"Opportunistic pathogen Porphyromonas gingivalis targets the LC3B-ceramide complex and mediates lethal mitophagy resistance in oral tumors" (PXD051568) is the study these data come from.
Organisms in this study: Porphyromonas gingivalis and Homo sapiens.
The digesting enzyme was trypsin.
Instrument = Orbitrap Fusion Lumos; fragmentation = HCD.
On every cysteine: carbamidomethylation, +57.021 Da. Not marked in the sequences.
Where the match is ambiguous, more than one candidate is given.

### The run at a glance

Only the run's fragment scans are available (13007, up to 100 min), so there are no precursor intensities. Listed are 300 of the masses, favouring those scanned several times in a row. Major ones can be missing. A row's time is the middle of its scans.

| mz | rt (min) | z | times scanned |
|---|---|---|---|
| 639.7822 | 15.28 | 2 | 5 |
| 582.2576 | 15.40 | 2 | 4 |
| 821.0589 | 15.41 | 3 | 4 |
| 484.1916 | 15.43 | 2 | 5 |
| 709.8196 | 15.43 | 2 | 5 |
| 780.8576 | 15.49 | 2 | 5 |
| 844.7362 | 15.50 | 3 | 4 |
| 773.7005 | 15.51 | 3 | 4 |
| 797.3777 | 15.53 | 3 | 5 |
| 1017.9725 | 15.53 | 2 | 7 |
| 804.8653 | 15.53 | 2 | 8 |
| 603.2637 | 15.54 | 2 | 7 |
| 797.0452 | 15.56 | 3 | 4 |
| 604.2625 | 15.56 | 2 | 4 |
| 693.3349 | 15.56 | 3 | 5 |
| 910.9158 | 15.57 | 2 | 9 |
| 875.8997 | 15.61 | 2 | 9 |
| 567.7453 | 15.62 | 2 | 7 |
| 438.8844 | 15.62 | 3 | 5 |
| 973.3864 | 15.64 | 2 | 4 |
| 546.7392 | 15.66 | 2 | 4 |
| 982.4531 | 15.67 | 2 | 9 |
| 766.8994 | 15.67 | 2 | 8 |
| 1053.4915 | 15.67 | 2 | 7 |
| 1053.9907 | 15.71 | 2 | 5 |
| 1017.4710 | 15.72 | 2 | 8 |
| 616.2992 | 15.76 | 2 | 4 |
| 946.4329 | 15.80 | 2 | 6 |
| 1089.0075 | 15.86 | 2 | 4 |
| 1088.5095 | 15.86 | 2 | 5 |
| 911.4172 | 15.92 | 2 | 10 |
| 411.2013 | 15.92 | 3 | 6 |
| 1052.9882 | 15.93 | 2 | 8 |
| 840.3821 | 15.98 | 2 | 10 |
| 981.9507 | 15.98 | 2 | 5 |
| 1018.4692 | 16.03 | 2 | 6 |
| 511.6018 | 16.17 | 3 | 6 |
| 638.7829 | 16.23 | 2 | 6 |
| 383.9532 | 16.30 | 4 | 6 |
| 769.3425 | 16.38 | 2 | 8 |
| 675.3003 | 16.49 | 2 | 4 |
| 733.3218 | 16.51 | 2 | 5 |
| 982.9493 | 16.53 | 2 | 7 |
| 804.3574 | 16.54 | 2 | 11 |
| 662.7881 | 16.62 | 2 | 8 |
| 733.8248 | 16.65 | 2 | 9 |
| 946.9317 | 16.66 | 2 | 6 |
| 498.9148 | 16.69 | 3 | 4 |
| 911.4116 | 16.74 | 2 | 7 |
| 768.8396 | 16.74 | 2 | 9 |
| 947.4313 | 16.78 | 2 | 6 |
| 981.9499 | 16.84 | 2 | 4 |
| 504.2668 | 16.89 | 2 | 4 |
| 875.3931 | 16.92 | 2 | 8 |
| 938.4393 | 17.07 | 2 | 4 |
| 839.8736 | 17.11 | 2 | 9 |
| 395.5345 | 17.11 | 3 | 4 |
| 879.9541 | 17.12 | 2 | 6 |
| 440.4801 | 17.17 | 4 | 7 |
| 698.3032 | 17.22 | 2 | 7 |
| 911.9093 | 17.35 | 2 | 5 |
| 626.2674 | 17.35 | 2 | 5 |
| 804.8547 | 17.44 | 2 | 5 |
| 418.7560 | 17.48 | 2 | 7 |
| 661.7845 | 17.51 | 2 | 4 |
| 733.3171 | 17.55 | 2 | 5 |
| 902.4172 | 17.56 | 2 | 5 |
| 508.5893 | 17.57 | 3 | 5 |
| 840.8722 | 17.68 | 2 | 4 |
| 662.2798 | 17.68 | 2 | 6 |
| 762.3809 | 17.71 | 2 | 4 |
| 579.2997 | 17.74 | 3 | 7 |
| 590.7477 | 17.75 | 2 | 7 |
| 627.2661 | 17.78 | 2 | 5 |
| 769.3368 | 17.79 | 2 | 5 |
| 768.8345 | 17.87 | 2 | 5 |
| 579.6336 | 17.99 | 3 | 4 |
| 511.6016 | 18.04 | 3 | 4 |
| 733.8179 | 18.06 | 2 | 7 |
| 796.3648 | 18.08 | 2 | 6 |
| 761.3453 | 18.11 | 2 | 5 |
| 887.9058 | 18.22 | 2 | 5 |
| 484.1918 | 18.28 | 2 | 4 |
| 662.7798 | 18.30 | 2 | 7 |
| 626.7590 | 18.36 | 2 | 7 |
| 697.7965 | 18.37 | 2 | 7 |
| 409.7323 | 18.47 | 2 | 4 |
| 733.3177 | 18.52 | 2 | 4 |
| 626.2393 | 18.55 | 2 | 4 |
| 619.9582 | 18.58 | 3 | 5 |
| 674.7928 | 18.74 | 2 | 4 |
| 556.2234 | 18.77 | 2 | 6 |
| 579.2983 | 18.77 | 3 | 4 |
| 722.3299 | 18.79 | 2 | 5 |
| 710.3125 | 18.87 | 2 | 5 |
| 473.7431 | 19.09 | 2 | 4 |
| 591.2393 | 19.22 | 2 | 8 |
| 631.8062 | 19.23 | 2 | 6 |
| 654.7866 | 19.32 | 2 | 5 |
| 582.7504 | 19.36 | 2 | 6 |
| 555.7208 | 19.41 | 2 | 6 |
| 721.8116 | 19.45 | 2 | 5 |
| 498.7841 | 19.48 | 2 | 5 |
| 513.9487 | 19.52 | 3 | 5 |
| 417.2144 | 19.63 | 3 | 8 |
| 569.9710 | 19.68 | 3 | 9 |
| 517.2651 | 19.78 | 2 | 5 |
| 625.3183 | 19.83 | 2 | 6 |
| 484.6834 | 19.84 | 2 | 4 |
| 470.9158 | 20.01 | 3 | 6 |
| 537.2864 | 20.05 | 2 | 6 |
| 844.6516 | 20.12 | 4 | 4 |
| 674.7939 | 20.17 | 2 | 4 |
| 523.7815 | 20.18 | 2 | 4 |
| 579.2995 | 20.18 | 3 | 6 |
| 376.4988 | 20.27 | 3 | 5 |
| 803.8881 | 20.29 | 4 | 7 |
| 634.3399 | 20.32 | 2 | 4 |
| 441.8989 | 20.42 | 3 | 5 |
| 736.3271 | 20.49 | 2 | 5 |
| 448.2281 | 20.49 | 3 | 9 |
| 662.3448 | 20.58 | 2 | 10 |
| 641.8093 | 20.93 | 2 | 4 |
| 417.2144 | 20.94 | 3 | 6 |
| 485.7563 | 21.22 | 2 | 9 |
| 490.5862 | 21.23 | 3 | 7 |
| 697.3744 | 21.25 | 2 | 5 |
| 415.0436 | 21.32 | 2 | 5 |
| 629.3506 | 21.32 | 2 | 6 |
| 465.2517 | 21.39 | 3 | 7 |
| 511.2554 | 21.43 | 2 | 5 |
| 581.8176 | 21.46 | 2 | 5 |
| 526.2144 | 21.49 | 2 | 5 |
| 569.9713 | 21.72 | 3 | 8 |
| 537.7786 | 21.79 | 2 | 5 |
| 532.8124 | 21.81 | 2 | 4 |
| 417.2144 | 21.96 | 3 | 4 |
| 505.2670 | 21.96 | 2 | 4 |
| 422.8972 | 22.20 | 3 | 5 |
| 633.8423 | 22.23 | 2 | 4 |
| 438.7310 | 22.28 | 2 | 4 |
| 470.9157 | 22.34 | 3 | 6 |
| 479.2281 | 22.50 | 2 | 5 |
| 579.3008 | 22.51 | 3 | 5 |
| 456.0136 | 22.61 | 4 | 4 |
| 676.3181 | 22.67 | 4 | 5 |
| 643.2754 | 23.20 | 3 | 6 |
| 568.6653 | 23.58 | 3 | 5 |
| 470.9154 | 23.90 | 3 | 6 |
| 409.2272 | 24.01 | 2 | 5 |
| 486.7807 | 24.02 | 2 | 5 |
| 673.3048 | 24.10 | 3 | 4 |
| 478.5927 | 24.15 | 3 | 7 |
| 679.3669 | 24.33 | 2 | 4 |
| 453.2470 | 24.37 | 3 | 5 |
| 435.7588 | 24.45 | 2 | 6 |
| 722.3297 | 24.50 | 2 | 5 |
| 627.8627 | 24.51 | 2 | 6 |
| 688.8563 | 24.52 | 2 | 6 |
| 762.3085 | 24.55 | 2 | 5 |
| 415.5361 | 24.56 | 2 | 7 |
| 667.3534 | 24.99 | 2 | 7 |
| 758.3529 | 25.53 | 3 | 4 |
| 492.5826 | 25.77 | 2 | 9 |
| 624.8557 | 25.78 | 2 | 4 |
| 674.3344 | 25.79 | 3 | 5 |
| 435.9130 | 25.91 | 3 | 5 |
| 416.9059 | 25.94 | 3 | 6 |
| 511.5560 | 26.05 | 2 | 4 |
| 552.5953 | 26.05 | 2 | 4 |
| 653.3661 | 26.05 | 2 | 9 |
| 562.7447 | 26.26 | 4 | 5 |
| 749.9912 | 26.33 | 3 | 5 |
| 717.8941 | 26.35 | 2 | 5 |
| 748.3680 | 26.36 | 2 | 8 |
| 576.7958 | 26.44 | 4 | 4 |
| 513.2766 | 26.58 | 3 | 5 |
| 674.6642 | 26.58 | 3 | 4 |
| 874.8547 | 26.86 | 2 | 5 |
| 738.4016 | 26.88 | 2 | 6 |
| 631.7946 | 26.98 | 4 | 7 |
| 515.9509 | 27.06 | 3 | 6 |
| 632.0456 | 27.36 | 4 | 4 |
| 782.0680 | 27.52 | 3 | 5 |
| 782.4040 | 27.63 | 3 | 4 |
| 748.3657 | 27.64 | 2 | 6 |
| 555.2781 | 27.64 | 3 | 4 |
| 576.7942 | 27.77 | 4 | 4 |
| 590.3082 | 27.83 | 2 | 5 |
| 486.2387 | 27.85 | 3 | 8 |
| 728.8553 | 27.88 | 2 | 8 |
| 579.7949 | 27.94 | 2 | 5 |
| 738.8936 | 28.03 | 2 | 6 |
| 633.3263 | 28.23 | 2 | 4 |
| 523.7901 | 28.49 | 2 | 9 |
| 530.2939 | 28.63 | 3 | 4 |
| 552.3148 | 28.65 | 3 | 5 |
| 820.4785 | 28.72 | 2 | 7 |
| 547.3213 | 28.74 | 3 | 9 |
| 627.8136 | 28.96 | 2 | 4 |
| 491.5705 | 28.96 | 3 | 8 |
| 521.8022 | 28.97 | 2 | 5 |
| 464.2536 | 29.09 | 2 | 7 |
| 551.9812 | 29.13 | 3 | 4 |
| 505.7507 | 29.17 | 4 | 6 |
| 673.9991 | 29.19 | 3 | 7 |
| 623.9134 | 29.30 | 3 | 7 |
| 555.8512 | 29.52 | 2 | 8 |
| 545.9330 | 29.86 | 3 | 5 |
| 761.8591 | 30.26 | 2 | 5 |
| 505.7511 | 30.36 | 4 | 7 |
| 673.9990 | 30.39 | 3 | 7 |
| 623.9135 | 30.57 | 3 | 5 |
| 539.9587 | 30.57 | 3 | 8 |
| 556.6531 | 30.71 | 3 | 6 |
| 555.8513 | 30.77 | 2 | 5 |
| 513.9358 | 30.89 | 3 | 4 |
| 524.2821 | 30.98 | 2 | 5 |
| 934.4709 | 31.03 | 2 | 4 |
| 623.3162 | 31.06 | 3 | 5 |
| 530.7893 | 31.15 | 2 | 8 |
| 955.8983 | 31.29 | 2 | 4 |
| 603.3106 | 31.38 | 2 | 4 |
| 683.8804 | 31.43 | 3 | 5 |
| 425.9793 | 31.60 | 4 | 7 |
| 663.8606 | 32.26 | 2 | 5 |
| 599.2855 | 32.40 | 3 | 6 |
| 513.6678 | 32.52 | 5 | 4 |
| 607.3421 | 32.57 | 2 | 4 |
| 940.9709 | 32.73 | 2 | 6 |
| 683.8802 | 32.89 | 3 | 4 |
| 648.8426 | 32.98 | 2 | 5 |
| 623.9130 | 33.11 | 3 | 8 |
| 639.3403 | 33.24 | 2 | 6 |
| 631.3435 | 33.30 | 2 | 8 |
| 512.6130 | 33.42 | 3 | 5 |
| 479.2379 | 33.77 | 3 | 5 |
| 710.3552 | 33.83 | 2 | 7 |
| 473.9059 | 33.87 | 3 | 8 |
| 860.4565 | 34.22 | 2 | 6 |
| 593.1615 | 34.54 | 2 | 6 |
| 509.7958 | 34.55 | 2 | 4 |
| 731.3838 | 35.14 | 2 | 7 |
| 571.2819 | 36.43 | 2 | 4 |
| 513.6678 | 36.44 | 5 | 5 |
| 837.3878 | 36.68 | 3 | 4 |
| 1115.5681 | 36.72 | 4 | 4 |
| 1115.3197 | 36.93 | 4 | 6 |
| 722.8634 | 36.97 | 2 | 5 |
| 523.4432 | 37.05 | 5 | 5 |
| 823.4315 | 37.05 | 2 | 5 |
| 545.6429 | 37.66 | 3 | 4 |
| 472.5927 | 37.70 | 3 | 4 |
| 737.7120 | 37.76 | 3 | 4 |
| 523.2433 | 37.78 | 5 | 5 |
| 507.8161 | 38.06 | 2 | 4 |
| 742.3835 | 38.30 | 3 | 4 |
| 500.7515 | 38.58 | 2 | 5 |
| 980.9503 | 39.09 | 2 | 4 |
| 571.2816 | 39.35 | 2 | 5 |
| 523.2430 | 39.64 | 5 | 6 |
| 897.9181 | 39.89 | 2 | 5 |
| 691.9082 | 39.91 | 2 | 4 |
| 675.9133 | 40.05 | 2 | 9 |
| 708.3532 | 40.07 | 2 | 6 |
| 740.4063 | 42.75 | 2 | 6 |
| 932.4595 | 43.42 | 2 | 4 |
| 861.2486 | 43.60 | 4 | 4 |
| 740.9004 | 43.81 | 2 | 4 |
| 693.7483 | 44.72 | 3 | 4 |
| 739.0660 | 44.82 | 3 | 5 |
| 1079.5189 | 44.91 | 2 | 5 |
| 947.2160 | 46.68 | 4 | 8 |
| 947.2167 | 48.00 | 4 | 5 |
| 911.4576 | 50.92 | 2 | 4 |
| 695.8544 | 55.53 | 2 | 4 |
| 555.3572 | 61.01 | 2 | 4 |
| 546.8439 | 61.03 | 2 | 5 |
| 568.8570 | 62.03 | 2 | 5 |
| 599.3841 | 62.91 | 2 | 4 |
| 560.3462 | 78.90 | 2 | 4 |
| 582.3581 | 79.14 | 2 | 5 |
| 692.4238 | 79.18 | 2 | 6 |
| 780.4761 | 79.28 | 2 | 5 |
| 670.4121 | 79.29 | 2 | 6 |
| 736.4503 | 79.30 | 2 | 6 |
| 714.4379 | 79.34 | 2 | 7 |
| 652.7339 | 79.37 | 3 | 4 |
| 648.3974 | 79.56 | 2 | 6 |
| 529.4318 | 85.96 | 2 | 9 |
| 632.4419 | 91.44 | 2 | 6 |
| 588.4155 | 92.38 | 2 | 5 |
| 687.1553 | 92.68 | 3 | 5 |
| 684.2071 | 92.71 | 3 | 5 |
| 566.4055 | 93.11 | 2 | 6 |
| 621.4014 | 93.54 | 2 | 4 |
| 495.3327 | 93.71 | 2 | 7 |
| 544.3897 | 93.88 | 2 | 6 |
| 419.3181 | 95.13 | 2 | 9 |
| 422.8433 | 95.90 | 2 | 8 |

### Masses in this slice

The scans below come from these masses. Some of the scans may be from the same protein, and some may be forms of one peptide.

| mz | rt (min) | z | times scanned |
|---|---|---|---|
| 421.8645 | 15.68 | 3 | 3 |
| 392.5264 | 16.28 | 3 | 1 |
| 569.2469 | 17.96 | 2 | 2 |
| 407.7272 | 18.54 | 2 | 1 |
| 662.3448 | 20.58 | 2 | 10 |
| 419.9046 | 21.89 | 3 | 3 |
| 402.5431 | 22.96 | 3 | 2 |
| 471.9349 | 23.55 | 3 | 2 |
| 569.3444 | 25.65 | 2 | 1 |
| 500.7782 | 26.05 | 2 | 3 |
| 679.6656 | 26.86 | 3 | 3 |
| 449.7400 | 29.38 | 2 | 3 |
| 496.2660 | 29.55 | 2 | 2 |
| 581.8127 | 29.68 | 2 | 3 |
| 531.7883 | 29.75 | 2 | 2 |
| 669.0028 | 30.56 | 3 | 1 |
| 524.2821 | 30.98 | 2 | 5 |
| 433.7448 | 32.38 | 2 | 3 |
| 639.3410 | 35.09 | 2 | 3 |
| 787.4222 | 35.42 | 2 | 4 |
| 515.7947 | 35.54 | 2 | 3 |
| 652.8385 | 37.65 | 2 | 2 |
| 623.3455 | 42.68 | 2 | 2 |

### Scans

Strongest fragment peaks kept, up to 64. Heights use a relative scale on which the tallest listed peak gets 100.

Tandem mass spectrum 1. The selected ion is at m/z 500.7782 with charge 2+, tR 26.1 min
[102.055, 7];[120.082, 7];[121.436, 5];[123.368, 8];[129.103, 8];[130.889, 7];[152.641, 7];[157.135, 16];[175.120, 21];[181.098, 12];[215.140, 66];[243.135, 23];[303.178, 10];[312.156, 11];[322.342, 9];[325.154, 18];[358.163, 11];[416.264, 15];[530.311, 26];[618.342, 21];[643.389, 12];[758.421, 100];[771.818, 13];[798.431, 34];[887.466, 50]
Sequences that fit:
  LES(+27.99)LNIQR (fairly confident)
Source protein: Eukaryotic translation initiation factor 3 subunit A (EIF3A, Q14152)
Fragment matches: 175.120 = y1, 303.178 = y2, 416.264 = y3, 530.311 = y4, 643.389 = y5, 758.421 = y6, 887.466 = y7, 243.135 = b2, 358.163 = b3, 215.140 = a2, 102.055 = E immonium

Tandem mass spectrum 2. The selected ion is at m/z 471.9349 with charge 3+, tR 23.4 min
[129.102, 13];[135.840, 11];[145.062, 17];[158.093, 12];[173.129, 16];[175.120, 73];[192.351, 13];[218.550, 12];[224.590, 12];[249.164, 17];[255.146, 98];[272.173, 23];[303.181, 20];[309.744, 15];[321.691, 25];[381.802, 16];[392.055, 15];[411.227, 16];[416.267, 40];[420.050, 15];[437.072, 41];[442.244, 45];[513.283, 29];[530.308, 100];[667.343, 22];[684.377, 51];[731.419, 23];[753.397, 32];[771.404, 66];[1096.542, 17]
Relative to scan 1, the neutral mass is about 413.24 Da heavier. Shared peaks include scan 1's y1, y2, y3 and y4. Shifted by that mass: that scan's b3 to 771.404 (b6 here).
Sequences that fit:
  K(+27.99)ERLESLNIQR (leaning)
  (+27.99)-KERLESLNIQR (doubtful)
Too few site-determining ions to place the modification firmly.
Source protein: Eukaryotic translation initiation factor 3 subunit A (EIF3A, Q14152)
Fragment matches (first sequence): 175.120 = y1, 303.181 = y2, 416.267 = y3, 530.308 = y4, 442.244 = b3, 684.377 = b5, 771.404 = b6, 158.093 = y1-NH3, 513.283 = y4-NH3, 667.343 = b5-NH3, 753.397 = b6-H2O, 129.102 = a1

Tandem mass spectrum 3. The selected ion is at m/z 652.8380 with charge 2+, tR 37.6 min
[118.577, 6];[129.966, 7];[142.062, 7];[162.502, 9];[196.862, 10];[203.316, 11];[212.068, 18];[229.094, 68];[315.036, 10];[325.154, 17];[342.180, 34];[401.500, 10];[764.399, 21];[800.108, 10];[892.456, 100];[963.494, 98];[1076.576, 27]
Sequences that fit:
  NNLAGAEELFAR (fairly confident)
Source protein: Clathrin heavy chain 1 (CLTC, Q00610)
Fragment matches: 764.399 = y6, 892.456 = y8, 963.494 = y9, 1076.576 = y10, 229.094 = b2, 342.180 = b3, 212.068 = b2-NH3, 325.154 = b3-NH3

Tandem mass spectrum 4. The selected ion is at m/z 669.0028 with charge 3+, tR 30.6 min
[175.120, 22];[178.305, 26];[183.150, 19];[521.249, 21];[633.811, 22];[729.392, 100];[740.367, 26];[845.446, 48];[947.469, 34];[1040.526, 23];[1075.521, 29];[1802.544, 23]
Sequences that fit:
  EDAPIGPHLQSMPSEQIR (fairly confident)
Source protein: Eukaryotic translation initiation factor 3 subunit A (EIF3A, Q14152)
Fragment matches: 175.120 = y1, 729.392 = y6, 947.469 = y8, 1075.521 = y9, 740.367 = y13(2+), 845.446 = y15(2+), 1040.526 = b10-H2O, 521.249 = b10-NH3(2+)

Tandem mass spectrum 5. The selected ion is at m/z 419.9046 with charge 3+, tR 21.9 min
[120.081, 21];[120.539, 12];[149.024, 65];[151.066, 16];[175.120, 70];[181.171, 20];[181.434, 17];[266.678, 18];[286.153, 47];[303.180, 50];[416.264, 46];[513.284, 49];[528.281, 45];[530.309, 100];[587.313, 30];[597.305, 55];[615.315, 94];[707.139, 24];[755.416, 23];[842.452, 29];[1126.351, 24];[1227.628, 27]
Relative to scan 1, the neutral mass is about 257.15 Da heavier. Shared peaks include that scan's y1, y2, y3 and y4. Shifted by that mass: scan 1's b3 to 615.315 (b5 here).
Sequences that fit:
  ERLESLNIQR (confident)
Source protein: Eukaryotic translation initiation factor 3 subunit A (EIF3A, Q14152)
Fragment matches: 175.120 = y1, 303.180 = y2, 416.264 = y3, 530.309 = y4, 286.153 = b2, 528.281 = b4, 615.315 = b5, 842.452 = b7, 513.284 = y4-NH3, 597.305 = b5-H2O

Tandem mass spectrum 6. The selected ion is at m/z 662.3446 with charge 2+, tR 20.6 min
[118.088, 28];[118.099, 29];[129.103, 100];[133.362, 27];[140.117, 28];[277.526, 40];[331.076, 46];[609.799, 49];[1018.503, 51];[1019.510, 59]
Sequences that fit: no peptide assigned

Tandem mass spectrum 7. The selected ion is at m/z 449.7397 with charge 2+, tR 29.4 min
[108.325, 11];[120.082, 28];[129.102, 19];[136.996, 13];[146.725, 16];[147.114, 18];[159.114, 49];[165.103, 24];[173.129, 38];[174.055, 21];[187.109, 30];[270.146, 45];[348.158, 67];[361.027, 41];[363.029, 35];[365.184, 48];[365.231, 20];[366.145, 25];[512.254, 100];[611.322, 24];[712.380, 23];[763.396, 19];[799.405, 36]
Sequences that fit:
  VSTVFW(+31.99)K (fairly confident)
Source protein: Eukaryotic translation initiation factor 3 subunit A (EIF3A, Q14152)
Fragment matches: 147.114 = y1, 365.184 = y2, 512.254 = y3, 611.322 = y4, 799.405 = y6, 187.109 = b2, 129.102 = y1-H2O, 348.158 = y2-NH3, 270.146 = b3-H2O, 159.114 = a2, 366.145 = int. FW(+31.99), 120.082 = F immonium

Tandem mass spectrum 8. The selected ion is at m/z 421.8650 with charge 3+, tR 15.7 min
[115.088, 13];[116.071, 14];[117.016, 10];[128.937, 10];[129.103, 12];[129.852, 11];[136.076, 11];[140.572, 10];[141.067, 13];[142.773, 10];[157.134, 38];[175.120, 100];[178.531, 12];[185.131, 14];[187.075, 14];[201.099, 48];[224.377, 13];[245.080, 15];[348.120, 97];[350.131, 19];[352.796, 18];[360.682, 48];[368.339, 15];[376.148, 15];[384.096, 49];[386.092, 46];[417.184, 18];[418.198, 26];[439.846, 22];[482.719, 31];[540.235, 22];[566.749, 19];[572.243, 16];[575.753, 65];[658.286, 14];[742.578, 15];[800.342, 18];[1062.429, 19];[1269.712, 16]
Sequences that fit:
  IADEDRGNW(+31.99)R (fairly confident)
Source protein: Eukaryotic translation initiation factor 3 subunit A (EIF3A, Q14152)
Fragment matches: 175.120 = y1, 360.682 = y5(2+), 418.198 = y6(2+), 482.719 = y7(2+), 540.235 = y8(2+), 575.753 = y9(2+), 185.131 = b2, 1062.429 = y8-NH3, 566.749 = y9-H2O(2+), 157.134 = a2

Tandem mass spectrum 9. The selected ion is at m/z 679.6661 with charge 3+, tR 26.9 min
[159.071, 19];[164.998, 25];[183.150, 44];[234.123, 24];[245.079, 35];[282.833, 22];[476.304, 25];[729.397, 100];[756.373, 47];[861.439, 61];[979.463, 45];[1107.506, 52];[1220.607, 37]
Sequences that fit:
  EDAPIGPHLQSM(+31.99)PSEQIR (tentative)
Source protein: Eukaryotic translation initiation factor 3 subunit A (EIF3A, Q14152), if the peptide is right
Fragment matches: 729.397 = y6, 979.463 = y8, 1220.607 = y10, 756.373 = y13(2+), 861.439 = y15(2+), 245.079 = b2

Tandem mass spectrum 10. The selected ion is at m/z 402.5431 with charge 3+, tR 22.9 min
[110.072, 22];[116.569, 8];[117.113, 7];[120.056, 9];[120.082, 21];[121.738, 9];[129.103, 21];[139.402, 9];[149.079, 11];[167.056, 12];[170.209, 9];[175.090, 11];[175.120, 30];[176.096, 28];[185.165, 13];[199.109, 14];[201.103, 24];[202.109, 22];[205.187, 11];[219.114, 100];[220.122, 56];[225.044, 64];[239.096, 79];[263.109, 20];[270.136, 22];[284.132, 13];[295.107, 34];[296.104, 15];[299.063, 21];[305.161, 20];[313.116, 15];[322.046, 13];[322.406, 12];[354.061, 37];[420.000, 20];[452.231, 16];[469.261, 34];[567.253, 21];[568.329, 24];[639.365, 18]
Sequences that fit:
  (+42.01)-GSKDHAVFFR (fairly confident)
Source protein: Probable ATP-dependent RNA helicase DDX60-like (DDX60L, Q5H9U9)
Fragment matches: 175.120 = y1, 469.261 = y3, 568.329 = y4, 639.365 = y5, 567.253 = b5, 284.132 = b5(2+), 305.161 = y2-NH3, 452.231 = y3-NH3, 110.072 = H immonium, 120.082 = F immonium

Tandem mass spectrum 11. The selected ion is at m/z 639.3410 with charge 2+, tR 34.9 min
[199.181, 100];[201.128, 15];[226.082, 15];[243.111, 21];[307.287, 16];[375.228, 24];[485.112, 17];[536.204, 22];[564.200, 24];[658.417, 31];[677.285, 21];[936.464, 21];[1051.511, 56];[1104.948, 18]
Sequences that fit:
  LLDM(+31.99)DGIIVEK (fairly confident)
Source protein: Eukaryotic translation initiation factor 3 subunit A (EIF3A, Q14152)
Fragment matches: 375.228 = y3, 658.417 = y6, 936.464 = y8, 1051.511 = y9, 677.285 = b6, 199.181 = a2

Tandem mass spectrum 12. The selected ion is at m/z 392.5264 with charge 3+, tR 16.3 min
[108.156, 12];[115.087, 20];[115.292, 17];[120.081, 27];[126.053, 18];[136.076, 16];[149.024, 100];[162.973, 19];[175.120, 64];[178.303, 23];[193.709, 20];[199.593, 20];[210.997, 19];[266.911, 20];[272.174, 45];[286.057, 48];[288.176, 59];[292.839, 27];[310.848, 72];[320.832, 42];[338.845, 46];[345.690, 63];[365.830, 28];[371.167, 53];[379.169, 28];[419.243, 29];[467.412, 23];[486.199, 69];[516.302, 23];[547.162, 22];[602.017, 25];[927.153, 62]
Sequences that fit:
  (+27.99)-RADDDRFPR (fairly confident)
Source protein: Eukaryotic translation initiation factor 3 subunit A (EIF3A, Q14152)
Fragment matches: 175.120 = y1, 272.174 = y2, 419.243 = y3, 288.176 = y4(2+), 345.690 = y5(2+), 371.167 = b3, 486.199 = b4, 379.169 = b6(2+), 120.081 = F immonium

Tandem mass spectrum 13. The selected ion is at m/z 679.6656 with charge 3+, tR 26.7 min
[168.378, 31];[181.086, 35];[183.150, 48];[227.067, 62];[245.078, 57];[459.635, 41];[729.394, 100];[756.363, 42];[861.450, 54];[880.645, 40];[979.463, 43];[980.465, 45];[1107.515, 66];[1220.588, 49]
Sequences that fit:
  EDAPIGPHLQSM(+31.99)PSEQIR (tentative)
Source protein: Eukaryotic translation initiation factor 3 subunit A (EIF3A, Q14152), if the peptide is right
Fragment matches: 729.394 = y6, 979.463 = y8, 1107.515 = y9, 1220.588 = y10, 756.363 = y13(2+), 861.450 = y15(2+), 245.078 = b2, 227.067 = b2-H2O, 980.465 = y8 isotope

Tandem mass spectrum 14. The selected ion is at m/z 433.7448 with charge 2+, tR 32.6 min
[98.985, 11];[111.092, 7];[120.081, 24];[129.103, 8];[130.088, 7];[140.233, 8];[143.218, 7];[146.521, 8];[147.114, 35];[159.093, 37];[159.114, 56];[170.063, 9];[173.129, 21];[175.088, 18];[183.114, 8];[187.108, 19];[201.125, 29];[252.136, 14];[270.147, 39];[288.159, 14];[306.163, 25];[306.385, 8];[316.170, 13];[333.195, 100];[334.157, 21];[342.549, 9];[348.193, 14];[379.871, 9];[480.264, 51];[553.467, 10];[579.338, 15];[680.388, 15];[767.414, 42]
Relative to scan 7, this peptide measures about 31.99 Da lighter. Recurring here: scan 7's b2 and y1. Shifted by that mass: scan 7's y2 to 333.195, y3 to 480.264, y4 to 579.338, y6 to 767.414.
Sequences that fit:
  VSTVFWK (confident)
Source protein: Eukaryotic translation initiation factor 3 subunit A (EIF3A, Q14152)
Fragment matches: 147.114 = y1, 333.195 = y2, 480.264 = y3, 579.338 = y4, 680.388 = y5, 767.414 = y6, 187.108 = b2, 288.159 = b3, 129.103 = y1-H2O, 130.088 = y1-NH3, 316.170 = y2-NH3, 270.147 = b3-H2O, 159.114 = a2, 173.129 = int. TV-CO, 183.114 = int. TV-H2O, 201.125 = int. TV, 306.163 = int. FW-CO, 334.157 = int. FW, 348.193 = int. TVF, 120.081 = F immonium, 159.093 = W immonium

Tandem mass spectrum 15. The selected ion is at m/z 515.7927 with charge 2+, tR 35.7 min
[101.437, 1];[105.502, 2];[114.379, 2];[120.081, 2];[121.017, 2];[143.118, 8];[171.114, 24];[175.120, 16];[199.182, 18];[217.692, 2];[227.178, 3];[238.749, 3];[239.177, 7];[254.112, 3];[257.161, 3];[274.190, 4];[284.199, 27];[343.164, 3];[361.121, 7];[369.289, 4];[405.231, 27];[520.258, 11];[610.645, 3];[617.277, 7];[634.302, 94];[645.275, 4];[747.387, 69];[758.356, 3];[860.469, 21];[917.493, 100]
Sequences that fit:
  IGLINDMVR (confident)
Source protein: Eukaryotic translation initiation factor 3 subunit A (EIF3A, Q14152)
Fragment matches: 175.120 = y1, 274.190 = y2, 405.231 = y3, 520.258 = y4, 634.302 = y5, 747.387 = y6, 860.469 = y7, 917.493 = y8, 171.114 = b2, 284.199 = b3, 257.161 = y2-NH3, 617.277 = y5-NH3, 143.118 = a2, 199.182 = int. LI-CO, 227.178 = int. LI, 343.164 = int. IND, 361.121 = int. NDM

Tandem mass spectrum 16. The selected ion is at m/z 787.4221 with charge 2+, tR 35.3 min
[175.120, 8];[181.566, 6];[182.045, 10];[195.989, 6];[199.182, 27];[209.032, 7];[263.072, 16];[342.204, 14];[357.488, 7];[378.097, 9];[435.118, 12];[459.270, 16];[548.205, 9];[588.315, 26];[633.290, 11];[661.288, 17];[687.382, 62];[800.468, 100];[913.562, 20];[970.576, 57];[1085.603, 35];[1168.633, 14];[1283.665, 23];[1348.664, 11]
Sequences that fit:
  LLDM(+15.99)DGIIVEK(+27.99)QR (fairly confident)
Source protein: Eukaryotic translation initiation factor 3 subunit A (EIF3A, Q14152)
Fragment matches: 175.120 = y1, 459.270 = y3, 588.315 = y4, 687.382 = y5, 800.468 = y6, 913.562 = y7, 970.576 = y8, 1085.603 = y9, 342.204 = b3, 661.288 = b6, 1168.633 = y10-CH4SO, 1283.665 = y11-CH4SO, 199.182 = a2, 263.072 = int. DM(+15.99), 378.097 = int. DM(+15.99)D, 435.118 = int. DM(+15.99)DG

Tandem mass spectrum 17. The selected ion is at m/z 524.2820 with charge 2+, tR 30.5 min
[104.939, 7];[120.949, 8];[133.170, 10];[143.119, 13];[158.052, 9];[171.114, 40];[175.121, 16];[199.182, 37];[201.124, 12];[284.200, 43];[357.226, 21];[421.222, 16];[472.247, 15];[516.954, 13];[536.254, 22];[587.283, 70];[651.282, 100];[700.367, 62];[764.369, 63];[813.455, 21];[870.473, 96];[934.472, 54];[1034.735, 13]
Compared with scan 15, the neutral mass is about 16.98 Da heavier. The peaks in common include that scan's b2, b3 and y1. Shifted by that mass: scan 15's y5 to 651.282, y6 to 764.369, y8 to 934.472.
Sequences that fit:
  IGLIN(+0.98)DM(+15.99)VR (confident)
Source protein: Eukaryotic translation initiation factor 3 subunit A (EIF3A, Q14152)
Fragment matches: 175.121 = y1, 421.222 = y3, 536.254 = y4, 651.282 = y5, 764.369 = y6, 934.472 = y8, 171.114 = b2, 284.200 = b3, 357.226 = y3-CH4SO, 587.283 = y5-CH4SO, 700.367 = y6-CH4SO, 813.455 = y7-CH4SO, 870.473 = y8-CH4SO, 143.119 = a2

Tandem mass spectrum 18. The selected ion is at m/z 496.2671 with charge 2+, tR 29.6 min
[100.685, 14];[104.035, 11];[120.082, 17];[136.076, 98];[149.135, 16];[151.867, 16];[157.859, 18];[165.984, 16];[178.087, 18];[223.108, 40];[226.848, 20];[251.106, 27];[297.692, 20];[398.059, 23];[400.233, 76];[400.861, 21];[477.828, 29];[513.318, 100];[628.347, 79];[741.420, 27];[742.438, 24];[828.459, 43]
Sequences that fit:
  YSIDIGPAR (confident)
Source protein: Probable ATP-dependent RNA helicase DDX60-like (DDX60L, Q5H9U9)
Fragment matches: 400.233 = y4, 513.318 = y5, 628.347 = y6, 741.420 = y7, 828.459 = y8, 251.106 = b2, 223.108 = a2, 136.076 = Y immonium

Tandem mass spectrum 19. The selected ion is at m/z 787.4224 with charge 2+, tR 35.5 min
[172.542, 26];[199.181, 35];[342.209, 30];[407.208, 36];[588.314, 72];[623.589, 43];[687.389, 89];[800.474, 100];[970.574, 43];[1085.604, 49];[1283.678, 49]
Sequences that fit:
  LLDM(+15.99)DGIIVEK(+27.99)QR (tentative)
Source protein: Eukaryotic translation initiation factor 3 subunit A (EIF3A, Q14152), if the peptide is right
Fragment matches: 588.314 = y4, 687.389 = y5, 800.474 = y6, 970.574 = y8, 1085.604 = y9, 342.209 = b3, 1283.678 = y11-CH4SO, 199.181 = a2

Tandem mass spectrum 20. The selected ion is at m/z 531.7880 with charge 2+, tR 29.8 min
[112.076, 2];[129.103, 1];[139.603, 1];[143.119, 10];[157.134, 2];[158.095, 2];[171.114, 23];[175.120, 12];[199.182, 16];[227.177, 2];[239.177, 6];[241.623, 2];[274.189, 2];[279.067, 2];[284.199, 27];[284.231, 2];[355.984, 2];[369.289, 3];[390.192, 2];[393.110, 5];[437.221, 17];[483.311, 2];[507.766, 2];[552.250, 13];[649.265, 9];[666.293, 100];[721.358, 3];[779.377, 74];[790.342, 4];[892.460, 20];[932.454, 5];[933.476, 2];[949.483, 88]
Relative to scan 15, the neutral mass is about 31.99 Da heavier. Shared peaks include scan 15's b2, b3, y1 and y2. Shifted by that mass: scan 15's y3 to 437.221, y4 to 552.250, y5 to 666.293, y6 to 779.377, y7 to 892.460.
Sequences that fit:
  IGLINDM(+31.99)VR (fairly confident)
Source protein: Eukaryotic translation initiation factor 3 subunit A (EIF3A, Q14152)
Fragment matches: 175.120 = y1, 274.189 = y2, 437.221 = y3, 552.250 = y4, 666.293 = y5, 779.377 = y6, 390.192 = y6(2+), 892.460 = y7, 949.483 = y8, 171.114 = b2, 284.199 = b3, 158.095 = y1-NH3, 649.265 = y5-NH3, 932.454 = y8-NH3, 143.119 = a2, 199.182 = int. LI-CO, 227.177 = int. LI, 279.067 = int. DM(+31.99), 393.110 = int. NDM(+31.99)

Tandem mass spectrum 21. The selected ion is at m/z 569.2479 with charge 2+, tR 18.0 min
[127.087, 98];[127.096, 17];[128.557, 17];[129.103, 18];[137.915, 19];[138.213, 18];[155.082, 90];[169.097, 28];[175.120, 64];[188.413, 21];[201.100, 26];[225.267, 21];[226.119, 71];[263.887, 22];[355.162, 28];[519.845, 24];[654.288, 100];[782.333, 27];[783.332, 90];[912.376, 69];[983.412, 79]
Sequences that fit:
  GPAEESSSW(+31.99)R (fairly confident)
Source protein: Eukaryotic translation initiation factor 3 subunit A (EIF3A, Q14152)
Fragment matches: 175.120 = y1, 654.288 = y5, 783.332 = y6, 912.376 = y7, 983.412 = y8, 155.082 = b2, 226.119 = b3, 355.162 = b4, 127.087 = a2, 169.097 = int. PA

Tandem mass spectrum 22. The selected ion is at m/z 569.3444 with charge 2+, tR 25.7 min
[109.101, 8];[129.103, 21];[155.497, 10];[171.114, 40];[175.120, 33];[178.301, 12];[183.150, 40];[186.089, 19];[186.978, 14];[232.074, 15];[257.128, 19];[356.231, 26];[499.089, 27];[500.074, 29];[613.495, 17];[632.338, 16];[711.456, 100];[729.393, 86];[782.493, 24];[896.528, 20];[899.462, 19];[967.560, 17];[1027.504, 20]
Sequences that fit:
  VAANAPK(+27.99)GILR (fairly confident)
Source protein: Clathrin heavy chain 1 (CLTC, Q00610)
Fragment matches: 175.120 = y1, 711.456 = y6, 356.231 = y6(2+), 782.493 = y7, 896.528 = y8, 967.560 = y9, 171.114 = b2, 186.089 = int. AN, 257.128 = int. AAN

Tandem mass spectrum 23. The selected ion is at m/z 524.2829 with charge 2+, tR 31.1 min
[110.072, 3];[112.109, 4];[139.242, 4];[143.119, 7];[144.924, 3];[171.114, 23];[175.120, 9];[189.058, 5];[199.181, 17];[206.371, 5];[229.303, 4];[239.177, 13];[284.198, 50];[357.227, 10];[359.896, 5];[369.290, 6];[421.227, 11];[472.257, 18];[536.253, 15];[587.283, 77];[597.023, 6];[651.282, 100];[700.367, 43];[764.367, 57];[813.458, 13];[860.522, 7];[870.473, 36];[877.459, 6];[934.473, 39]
Same precursor as scan 17. Shared peaks include scan 17's b2, b3, y1, y3, y4, y5, y6 and y8.
Sequences that fit:
  IGLIN(+0.98)DM(+15.99)VR (confident)
Source protein: Eukaryotic translation initiation factor 3 subunit A (EIF3A, Q14152)
Fragment matches: 175.120 = y1, 421.227 = y3, 536.253 = y4, 651.282 = y5, 764.367 = y6, 877.459 = y7, 934.473 = y8, 171.114 = b2, 284.198 = b3, 357.227 = y3-CH4SO, 472.257 = y4-CH4SO, 587.283 = y5-CH4SO, 700.367 = y6-CH4SO, 813.458 = y7-CH4SO, 870.473 = y8-CH4SO, 143.119 = a2

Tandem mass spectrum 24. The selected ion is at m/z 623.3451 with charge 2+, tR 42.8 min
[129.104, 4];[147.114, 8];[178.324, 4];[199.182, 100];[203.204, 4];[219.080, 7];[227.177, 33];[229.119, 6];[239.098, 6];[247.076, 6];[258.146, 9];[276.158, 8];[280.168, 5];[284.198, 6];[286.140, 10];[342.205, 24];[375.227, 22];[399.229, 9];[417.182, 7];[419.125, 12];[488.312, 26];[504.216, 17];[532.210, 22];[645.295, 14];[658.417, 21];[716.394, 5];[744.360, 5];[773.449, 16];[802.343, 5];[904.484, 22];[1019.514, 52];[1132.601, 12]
Relative to scan 11, the neutral mass is about 31.99 Da lighter. The peaks in common include scan 11's y3 and y6. Shifted by that mass: scan 11's b6 to 645.295, y8 to 904.484, y9 to 1019.514.
Sequences that fit:
  LLDMDGIIVEK (confident)
Source protein: Eukaryotic translation initiation factor 3 subunit A (EIF3A, Q14152)
Fragment matches: 147.114 = y1, 276.158 = y2, 375.227 = y3, 488.312 = y4, 658.417 = y6, 773.449 = y7, 904.484 = y8, 1019.514 = y9, 1132.601 = y10, 227.177 = b2, 342.205 = b3, 645.295 = b6, 129.104 = y1-H2O, 258.146 = y2-H2O, 199.182 = a2, 219.080 = int. DM-CO, 229.119 = int. LD, 247.076 = int. DM, 284.198 = int. GII, 286.140 = int. DGI, 399.229 = int. DGII, 417.182 = int. MDGI, 419.125 = int. DMDG

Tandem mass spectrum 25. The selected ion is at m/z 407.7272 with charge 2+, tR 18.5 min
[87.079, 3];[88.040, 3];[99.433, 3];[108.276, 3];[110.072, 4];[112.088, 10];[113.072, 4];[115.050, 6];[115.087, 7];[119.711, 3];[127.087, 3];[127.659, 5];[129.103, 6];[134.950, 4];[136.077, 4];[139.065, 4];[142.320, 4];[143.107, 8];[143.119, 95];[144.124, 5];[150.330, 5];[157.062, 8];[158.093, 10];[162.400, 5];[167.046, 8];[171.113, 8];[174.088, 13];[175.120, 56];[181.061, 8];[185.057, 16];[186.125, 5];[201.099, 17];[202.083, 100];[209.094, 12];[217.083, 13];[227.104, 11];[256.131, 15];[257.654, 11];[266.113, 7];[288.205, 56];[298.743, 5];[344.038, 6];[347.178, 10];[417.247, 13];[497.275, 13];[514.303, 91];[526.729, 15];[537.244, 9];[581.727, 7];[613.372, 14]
Sequences that fit:
  SNVPELR (confident)
Source protein: Probable ATP-dependent RNA helicase DDX60 (DDX60, Q8IY21)
Fragment matches: 175.120 = y1, 288.205 = y2, 417.247 = y3, 514.303 = y4, 257.654 = y4(2+), 613.372 = y5, 202.083 = b2, 158.093 = y1-NH3, 497.275 = y4-NH3, 185.057 = b2-NH3, 174.088 = a2, 209.094 = int. PE-H2O, 227.104 = int. PE, 112.088 = R-NH3 immonium

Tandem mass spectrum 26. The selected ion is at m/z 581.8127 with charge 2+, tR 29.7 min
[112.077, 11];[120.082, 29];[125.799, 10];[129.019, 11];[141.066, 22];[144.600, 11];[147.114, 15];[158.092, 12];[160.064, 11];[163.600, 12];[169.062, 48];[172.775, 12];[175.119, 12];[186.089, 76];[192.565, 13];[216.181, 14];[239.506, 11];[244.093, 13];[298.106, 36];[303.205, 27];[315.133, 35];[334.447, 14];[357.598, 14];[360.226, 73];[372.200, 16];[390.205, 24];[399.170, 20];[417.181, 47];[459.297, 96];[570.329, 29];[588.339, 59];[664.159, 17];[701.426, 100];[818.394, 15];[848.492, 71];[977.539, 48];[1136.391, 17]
Sequences that fit:
  ANEFLEVGK(+27.99)K (leaning)
  ANEFLEVGKK(+27.99) (doubtful)
Too few site-determining ions to place the modification firmly.
Source protein: Eukaryotic translation initiation factor 3 subunit A (EIF3A, Q14152)
Fragment matches (first sequence): 147.114 = y1, 303.205 = y2, 360.226 = y3, 459.297 = y4, 588.339 = y5, 701.426 = y6, 848.492 = y7, 977.539 = y8, 186.089 = b2, 315.133 = b3, 570.329 = y5-H2O, 169.062 = b2-NH3, 298.106 = b3-NH3, 158.092 = a2, 244.093 = int. NE, 390.205 = int. EFL, 120.082 = F immonium

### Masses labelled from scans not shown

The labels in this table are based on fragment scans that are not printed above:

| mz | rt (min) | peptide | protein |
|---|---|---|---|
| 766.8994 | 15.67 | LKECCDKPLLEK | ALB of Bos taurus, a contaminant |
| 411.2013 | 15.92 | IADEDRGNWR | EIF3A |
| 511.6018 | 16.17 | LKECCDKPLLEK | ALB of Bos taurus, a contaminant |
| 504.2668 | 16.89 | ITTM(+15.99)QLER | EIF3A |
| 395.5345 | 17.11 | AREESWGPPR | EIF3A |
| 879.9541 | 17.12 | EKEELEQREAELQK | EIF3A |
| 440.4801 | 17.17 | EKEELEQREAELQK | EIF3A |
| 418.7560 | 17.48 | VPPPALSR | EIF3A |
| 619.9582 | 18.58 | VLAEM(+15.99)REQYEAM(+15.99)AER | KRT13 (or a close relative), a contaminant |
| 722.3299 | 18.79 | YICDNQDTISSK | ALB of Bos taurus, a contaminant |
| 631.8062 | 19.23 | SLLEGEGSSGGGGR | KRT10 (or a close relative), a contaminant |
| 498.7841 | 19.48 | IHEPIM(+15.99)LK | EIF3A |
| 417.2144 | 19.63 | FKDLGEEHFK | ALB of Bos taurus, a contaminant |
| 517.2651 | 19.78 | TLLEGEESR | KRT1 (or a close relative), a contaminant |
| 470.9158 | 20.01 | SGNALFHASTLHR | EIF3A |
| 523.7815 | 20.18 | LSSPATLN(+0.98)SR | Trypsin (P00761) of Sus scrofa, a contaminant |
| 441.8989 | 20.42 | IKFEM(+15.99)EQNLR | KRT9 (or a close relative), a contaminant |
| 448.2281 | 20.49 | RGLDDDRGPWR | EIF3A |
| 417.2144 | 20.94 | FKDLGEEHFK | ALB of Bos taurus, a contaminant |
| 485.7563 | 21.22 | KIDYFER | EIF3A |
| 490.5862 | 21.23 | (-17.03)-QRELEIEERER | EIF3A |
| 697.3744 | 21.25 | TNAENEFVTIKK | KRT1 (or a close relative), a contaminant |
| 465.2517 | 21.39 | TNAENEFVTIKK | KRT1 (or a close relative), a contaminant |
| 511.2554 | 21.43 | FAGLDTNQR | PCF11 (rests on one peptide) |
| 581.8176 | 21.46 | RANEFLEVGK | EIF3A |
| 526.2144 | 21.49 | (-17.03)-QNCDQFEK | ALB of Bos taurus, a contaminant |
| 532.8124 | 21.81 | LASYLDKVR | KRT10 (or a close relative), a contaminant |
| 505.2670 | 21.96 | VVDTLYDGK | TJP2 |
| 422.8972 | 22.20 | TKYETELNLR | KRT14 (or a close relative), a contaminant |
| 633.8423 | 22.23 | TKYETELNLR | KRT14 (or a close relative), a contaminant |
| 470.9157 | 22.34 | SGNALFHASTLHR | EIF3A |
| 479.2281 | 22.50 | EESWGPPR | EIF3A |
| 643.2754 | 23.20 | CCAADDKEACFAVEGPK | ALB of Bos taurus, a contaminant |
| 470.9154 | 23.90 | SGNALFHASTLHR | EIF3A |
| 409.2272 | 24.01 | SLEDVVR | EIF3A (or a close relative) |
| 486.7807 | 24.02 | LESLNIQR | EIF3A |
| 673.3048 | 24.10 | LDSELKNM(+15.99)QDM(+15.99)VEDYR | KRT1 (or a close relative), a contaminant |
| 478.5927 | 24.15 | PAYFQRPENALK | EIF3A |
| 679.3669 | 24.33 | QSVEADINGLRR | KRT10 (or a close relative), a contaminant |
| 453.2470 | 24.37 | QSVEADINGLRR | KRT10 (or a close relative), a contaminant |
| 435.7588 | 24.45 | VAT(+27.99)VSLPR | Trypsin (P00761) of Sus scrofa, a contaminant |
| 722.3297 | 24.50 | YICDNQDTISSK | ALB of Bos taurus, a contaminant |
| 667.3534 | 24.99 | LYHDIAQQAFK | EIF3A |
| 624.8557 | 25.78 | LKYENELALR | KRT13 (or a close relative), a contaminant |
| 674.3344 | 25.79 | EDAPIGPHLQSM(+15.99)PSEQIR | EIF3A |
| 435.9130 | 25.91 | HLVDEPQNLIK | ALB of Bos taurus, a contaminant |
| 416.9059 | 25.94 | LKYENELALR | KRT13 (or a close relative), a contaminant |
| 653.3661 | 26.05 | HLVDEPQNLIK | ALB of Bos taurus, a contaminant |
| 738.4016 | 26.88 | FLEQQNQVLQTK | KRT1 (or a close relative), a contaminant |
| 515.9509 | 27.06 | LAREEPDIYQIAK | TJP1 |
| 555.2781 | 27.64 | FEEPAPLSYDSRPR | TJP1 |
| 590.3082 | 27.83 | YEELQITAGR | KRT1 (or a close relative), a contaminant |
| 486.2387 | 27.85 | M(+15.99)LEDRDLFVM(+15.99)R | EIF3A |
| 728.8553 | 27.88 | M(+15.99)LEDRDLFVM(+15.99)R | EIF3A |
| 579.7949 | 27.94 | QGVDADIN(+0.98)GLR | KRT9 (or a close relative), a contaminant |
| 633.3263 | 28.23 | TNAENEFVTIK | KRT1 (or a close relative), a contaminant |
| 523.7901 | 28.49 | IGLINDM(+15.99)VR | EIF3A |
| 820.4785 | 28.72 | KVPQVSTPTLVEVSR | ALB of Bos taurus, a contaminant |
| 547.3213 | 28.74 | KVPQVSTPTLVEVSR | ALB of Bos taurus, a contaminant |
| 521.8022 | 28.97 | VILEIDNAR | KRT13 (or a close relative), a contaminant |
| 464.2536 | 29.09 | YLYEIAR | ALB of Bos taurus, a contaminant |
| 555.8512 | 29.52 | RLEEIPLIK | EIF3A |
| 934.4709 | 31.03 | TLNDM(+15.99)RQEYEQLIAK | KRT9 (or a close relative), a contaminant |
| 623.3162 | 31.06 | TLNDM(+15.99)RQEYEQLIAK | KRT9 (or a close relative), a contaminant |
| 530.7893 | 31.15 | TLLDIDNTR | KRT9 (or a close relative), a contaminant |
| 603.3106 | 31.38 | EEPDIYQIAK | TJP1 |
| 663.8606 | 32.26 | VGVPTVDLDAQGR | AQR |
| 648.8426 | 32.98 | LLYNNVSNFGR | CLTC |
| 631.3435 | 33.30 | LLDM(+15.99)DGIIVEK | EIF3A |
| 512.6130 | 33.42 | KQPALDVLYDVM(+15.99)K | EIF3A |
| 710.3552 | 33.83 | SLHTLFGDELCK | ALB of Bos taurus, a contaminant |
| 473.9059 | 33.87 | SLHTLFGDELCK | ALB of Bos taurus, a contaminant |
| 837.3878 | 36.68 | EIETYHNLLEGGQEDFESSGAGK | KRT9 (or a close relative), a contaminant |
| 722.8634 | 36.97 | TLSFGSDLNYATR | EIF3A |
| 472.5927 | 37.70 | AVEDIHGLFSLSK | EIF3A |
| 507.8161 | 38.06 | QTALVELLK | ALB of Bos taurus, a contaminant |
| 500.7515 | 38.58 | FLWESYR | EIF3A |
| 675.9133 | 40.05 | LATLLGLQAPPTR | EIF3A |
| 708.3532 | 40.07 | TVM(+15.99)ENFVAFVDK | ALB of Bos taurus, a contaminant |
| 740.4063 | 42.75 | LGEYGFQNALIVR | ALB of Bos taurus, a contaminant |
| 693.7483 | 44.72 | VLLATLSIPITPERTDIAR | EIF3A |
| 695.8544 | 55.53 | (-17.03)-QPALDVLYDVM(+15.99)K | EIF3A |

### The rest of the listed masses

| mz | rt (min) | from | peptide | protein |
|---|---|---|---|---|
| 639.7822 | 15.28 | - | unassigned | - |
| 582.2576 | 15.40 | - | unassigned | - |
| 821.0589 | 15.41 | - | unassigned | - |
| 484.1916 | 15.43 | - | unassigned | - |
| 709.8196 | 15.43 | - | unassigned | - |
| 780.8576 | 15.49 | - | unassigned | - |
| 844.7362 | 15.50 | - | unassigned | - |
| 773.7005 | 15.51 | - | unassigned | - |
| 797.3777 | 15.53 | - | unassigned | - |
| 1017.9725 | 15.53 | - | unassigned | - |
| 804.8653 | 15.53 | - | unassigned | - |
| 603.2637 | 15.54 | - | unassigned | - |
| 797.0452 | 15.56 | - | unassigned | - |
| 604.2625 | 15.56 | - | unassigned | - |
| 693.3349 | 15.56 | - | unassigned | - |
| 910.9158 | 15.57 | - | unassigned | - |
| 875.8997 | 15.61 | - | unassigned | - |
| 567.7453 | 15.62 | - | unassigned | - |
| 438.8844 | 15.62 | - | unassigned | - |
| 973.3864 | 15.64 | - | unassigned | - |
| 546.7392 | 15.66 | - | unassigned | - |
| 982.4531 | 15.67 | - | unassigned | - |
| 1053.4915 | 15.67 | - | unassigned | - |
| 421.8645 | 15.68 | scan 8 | IADEDRGNW(+31.99)R | EIF3A |
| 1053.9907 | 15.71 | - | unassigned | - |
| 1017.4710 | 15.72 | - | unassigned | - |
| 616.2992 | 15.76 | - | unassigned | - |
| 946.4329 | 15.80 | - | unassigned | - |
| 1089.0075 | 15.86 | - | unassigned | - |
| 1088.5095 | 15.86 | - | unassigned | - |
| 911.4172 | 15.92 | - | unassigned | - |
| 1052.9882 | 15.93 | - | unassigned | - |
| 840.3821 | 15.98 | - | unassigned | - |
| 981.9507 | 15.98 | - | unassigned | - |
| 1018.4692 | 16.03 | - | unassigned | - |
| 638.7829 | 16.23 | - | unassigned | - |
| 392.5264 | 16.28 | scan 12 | (+27.99)-RADDDRFPR | EIF3A |
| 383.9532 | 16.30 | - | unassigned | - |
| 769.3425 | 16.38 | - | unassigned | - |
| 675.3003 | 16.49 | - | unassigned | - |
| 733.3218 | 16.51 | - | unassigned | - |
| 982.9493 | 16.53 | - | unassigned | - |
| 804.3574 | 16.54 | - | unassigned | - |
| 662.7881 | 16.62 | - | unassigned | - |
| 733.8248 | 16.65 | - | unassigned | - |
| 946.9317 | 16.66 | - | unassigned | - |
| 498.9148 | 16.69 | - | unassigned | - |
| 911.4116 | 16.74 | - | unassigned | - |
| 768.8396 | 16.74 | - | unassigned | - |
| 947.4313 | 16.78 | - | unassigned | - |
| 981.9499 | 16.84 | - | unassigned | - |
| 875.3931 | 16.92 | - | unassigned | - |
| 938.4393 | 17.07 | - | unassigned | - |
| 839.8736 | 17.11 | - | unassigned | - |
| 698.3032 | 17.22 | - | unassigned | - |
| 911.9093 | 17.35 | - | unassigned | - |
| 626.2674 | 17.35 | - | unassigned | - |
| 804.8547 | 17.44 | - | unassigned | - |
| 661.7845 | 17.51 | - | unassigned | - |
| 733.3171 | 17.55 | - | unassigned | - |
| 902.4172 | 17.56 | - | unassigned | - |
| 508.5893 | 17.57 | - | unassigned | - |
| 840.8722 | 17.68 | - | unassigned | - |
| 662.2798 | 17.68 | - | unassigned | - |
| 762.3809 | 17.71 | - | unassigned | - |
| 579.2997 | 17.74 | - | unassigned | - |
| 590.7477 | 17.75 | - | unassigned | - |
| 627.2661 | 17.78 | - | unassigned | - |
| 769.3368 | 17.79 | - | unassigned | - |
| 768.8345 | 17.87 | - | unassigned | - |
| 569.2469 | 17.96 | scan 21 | GPAEESSSW(+31.99)R | EIF3A |
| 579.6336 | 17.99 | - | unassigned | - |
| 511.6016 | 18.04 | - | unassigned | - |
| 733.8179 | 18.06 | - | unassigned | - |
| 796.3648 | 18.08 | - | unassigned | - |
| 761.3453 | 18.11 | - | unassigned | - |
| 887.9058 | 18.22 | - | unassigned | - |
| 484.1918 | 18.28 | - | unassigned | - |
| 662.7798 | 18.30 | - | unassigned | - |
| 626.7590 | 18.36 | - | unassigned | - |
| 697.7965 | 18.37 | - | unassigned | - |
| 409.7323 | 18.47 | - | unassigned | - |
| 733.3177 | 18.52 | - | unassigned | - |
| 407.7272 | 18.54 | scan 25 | SNVPELR | DDX60 |
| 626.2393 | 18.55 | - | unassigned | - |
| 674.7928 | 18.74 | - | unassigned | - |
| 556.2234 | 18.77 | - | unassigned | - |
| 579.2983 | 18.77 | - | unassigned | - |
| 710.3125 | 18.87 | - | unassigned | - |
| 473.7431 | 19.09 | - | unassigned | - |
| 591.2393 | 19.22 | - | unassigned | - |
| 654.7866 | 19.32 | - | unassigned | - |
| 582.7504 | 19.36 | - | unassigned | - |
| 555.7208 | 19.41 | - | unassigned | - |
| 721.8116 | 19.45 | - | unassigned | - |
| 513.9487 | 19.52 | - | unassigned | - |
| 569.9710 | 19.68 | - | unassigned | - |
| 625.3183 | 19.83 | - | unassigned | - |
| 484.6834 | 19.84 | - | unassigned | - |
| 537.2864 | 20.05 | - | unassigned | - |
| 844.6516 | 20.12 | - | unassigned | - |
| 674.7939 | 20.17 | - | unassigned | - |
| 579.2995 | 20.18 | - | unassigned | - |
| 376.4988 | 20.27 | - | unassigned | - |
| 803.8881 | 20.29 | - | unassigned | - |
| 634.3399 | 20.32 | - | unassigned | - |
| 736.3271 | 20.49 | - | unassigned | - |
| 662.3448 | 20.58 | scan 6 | unassigned | - |
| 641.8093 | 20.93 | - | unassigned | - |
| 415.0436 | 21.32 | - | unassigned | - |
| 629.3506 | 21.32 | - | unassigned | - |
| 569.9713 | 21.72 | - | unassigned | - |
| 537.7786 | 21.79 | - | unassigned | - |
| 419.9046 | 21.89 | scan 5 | ERLESLNIQR | EIF3A |
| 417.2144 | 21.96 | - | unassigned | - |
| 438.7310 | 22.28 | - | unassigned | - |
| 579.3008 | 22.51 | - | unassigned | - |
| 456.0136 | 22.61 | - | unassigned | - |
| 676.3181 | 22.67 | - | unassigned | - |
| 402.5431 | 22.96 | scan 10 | (+42.01)-GSKDHAVFFR | DDX60L |
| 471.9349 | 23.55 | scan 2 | K(+27.99)ERLESLNIQR (site uncertain) | EIF3A |
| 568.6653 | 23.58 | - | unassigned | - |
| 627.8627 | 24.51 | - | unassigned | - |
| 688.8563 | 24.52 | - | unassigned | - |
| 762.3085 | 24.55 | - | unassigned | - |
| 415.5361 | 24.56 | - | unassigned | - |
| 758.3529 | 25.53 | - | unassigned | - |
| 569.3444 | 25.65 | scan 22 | VAANAPK(+27.99)GILR | CLTC |
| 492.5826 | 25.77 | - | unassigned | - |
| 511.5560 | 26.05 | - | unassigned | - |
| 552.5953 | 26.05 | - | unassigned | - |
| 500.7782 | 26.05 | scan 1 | LES(+27.99)LNIQR | EIF3A |
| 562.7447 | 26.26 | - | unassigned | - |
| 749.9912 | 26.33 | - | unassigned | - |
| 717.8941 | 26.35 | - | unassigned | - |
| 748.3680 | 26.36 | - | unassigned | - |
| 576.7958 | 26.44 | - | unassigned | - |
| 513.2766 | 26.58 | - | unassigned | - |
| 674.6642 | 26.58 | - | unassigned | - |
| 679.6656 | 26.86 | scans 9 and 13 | EDAPIGPHLQSM(+31.99)PSEQIR (only a guess) | EIF3A, if the peptide is right |
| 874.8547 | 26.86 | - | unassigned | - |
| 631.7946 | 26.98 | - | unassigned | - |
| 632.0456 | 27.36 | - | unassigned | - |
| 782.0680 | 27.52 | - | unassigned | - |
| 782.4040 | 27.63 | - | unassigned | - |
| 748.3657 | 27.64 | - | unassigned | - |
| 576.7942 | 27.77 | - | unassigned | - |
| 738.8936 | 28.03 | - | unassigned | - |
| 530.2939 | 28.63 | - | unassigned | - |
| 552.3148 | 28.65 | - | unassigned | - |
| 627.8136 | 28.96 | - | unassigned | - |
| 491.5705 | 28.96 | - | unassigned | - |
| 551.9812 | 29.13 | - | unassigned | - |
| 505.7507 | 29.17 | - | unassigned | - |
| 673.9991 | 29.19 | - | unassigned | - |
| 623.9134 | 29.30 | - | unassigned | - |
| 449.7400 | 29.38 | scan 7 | VSTVFW(+31.99)K | EIF3A |
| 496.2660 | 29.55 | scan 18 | YSIDIGPAR | DDX60L |
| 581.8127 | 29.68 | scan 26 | ANEFLEVGK(+27.99)K (site uncertain) | EIF3A |
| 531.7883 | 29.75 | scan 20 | IGLINDM(+31.99)VR | EIF3A |
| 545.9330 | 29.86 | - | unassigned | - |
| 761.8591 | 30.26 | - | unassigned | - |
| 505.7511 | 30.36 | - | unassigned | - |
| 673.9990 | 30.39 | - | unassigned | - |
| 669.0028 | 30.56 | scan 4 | EDAPIGPHLQSMPSEQIR | EIF3A |
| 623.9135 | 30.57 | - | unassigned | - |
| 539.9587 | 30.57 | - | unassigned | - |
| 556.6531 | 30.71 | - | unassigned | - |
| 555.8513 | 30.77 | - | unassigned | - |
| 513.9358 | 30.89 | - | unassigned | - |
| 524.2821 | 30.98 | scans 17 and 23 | IGLIN(+0.98)DM(+15.99)VR | EIF3A |
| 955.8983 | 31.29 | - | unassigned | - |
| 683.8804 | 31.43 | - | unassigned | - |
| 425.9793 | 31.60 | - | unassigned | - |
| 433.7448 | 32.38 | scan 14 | VSTVFWK | EIF3A |
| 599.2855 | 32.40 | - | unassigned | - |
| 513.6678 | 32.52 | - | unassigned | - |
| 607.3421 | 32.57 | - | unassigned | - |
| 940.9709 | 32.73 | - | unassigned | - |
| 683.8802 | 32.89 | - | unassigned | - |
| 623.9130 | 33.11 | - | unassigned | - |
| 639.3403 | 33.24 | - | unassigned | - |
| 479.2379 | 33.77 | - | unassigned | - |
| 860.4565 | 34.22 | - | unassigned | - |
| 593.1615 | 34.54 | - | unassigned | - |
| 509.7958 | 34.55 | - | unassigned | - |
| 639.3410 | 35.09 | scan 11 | LLDM(+31.99)DGIIVEK | EIF3A |
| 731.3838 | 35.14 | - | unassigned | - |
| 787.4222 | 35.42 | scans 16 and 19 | LLDM(+15.99)DGIIVEK(+27.99)QR | EIF3A |
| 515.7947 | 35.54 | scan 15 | IGLINDMVR | EIF3A |
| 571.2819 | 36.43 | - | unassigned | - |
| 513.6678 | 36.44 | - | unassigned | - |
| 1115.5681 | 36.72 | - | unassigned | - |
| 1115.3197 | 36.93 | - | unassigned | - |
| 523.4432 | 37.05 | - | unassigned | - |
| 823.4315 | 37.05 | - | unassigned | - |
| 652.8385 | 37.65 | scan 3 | NNLAGAEELFAR | CLTC |
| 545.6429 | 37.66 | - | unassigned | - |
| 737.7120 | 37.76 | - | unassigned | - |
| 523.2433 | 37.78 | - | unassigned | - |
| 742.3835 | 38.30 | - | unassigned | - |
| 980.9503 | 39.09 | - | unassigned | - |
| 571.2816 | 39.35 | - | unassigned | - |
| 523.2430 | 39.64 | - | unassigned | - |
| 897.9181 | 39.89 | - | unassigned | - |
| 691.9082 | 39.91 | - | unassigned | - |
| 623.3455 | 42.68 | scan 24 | LLDMDGIIVEK | EIF3A |
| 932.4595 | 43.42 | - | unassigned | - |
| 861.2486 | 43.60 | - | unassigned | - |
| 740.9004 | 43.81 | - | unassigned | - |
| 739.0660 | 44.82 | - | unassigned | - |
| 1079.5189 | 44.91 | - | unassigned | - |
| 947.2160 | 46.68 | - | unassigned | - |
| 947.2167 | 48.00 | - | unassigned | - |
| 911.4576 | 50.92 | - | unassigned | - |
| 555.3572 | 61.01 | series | likely a PEG-type polymer or detergent, in a series with steps of C2H4O | - |
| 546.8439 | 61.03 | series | likely a PEG-type polymer or detergent, in a series with steps of C2H4O | - |
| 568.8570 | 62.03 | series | likely a PEG-type polymer or detergent, in a series with steps of C2H4O | - |
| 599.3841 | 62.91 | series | likely a PEG-type polymer or detergent, in a series with steps of C2H4O | - |
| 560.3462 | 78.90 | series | likely a PEG-type polymer or detergent, in a series with steps of C2H4O | - |
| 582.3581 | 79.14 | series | likely a PEG-type polymer or detergent, in a series with steps of C2H4O | - |
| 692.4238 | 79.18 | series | likely a PEG-type polymer or detergent, in a series with steps of C2H4O | - |
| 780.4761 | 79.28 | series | likely a PEG-type polymer or detergent, in a series with steps of C2H4O | - |
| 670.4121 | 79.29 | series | likely a PEG-type polymer or detergent, in a series with steps of C2H4O | - |
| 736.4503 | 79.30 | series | likely a PEG-type polymer or detergent, in a series with steps of C2H4O | - |
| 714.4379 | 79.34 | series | likely a PEG-type polymer or detergent, in a series with steps of C2H4O | - |
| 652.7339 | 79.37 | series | likely a PEG-type polymer or detergent, in a series with steps of C2H4O | - |
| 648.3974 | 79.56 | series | likely a PEG-type polymer or detergent, in a series with steps of C2H4O | - |
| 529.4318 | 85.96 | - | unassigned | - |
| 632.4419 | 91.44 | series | likely a PEG-type polymer or detergent, in a series with steps of C2H4O | - |
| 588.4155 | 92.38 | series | likely a PEG-type polymer or detergent, in a series with steps of C2H4O | - |
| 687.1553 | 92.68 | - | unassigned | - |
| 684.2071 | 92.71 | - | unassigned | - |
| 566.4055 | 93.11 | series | likely a PEG-type polymer or detergent, in a series with steps of C2H4O | - |
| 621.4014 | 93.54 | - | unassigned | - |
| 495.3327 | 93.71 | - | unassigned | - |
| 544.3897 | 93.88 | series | likely a PEG-type polymer or detergent, in a series with steps of C2H4O | - |
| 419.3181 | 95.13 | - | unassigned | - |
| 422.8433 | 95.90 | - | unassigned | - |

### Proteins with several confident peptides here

- Scans 1, 2, 4, 5, 7, 8, 11, 12, 14, 15, 16, 17, 20, 21, 23, 24 and 26: 12 peptides of Eukaryotic translation initiation factor 3 subunit A (EIF3A, Q14152). These scans cover residues 15-24, 279-285, 341-353, 368-376, 503-520, 579-589, 1001-1010, 1151-1159 and 1251-1260 of its 1382 residues. Scans 9, 13 and 19 may belong here too.
- Scans 3 and 22: 2 peptides of Clathrin heavy chain 1 (CLTC, Q00610). These scans cover residues 355-366 and 383-393 of its 1675 residues.
- Scans 10 and 18: 2 peptides of Probable ATP-dependent RNA helicase DDX60-like (DDX60L, Q5H9U9). These scans cover residues 2-11 and 709-717 of its 1706 residues.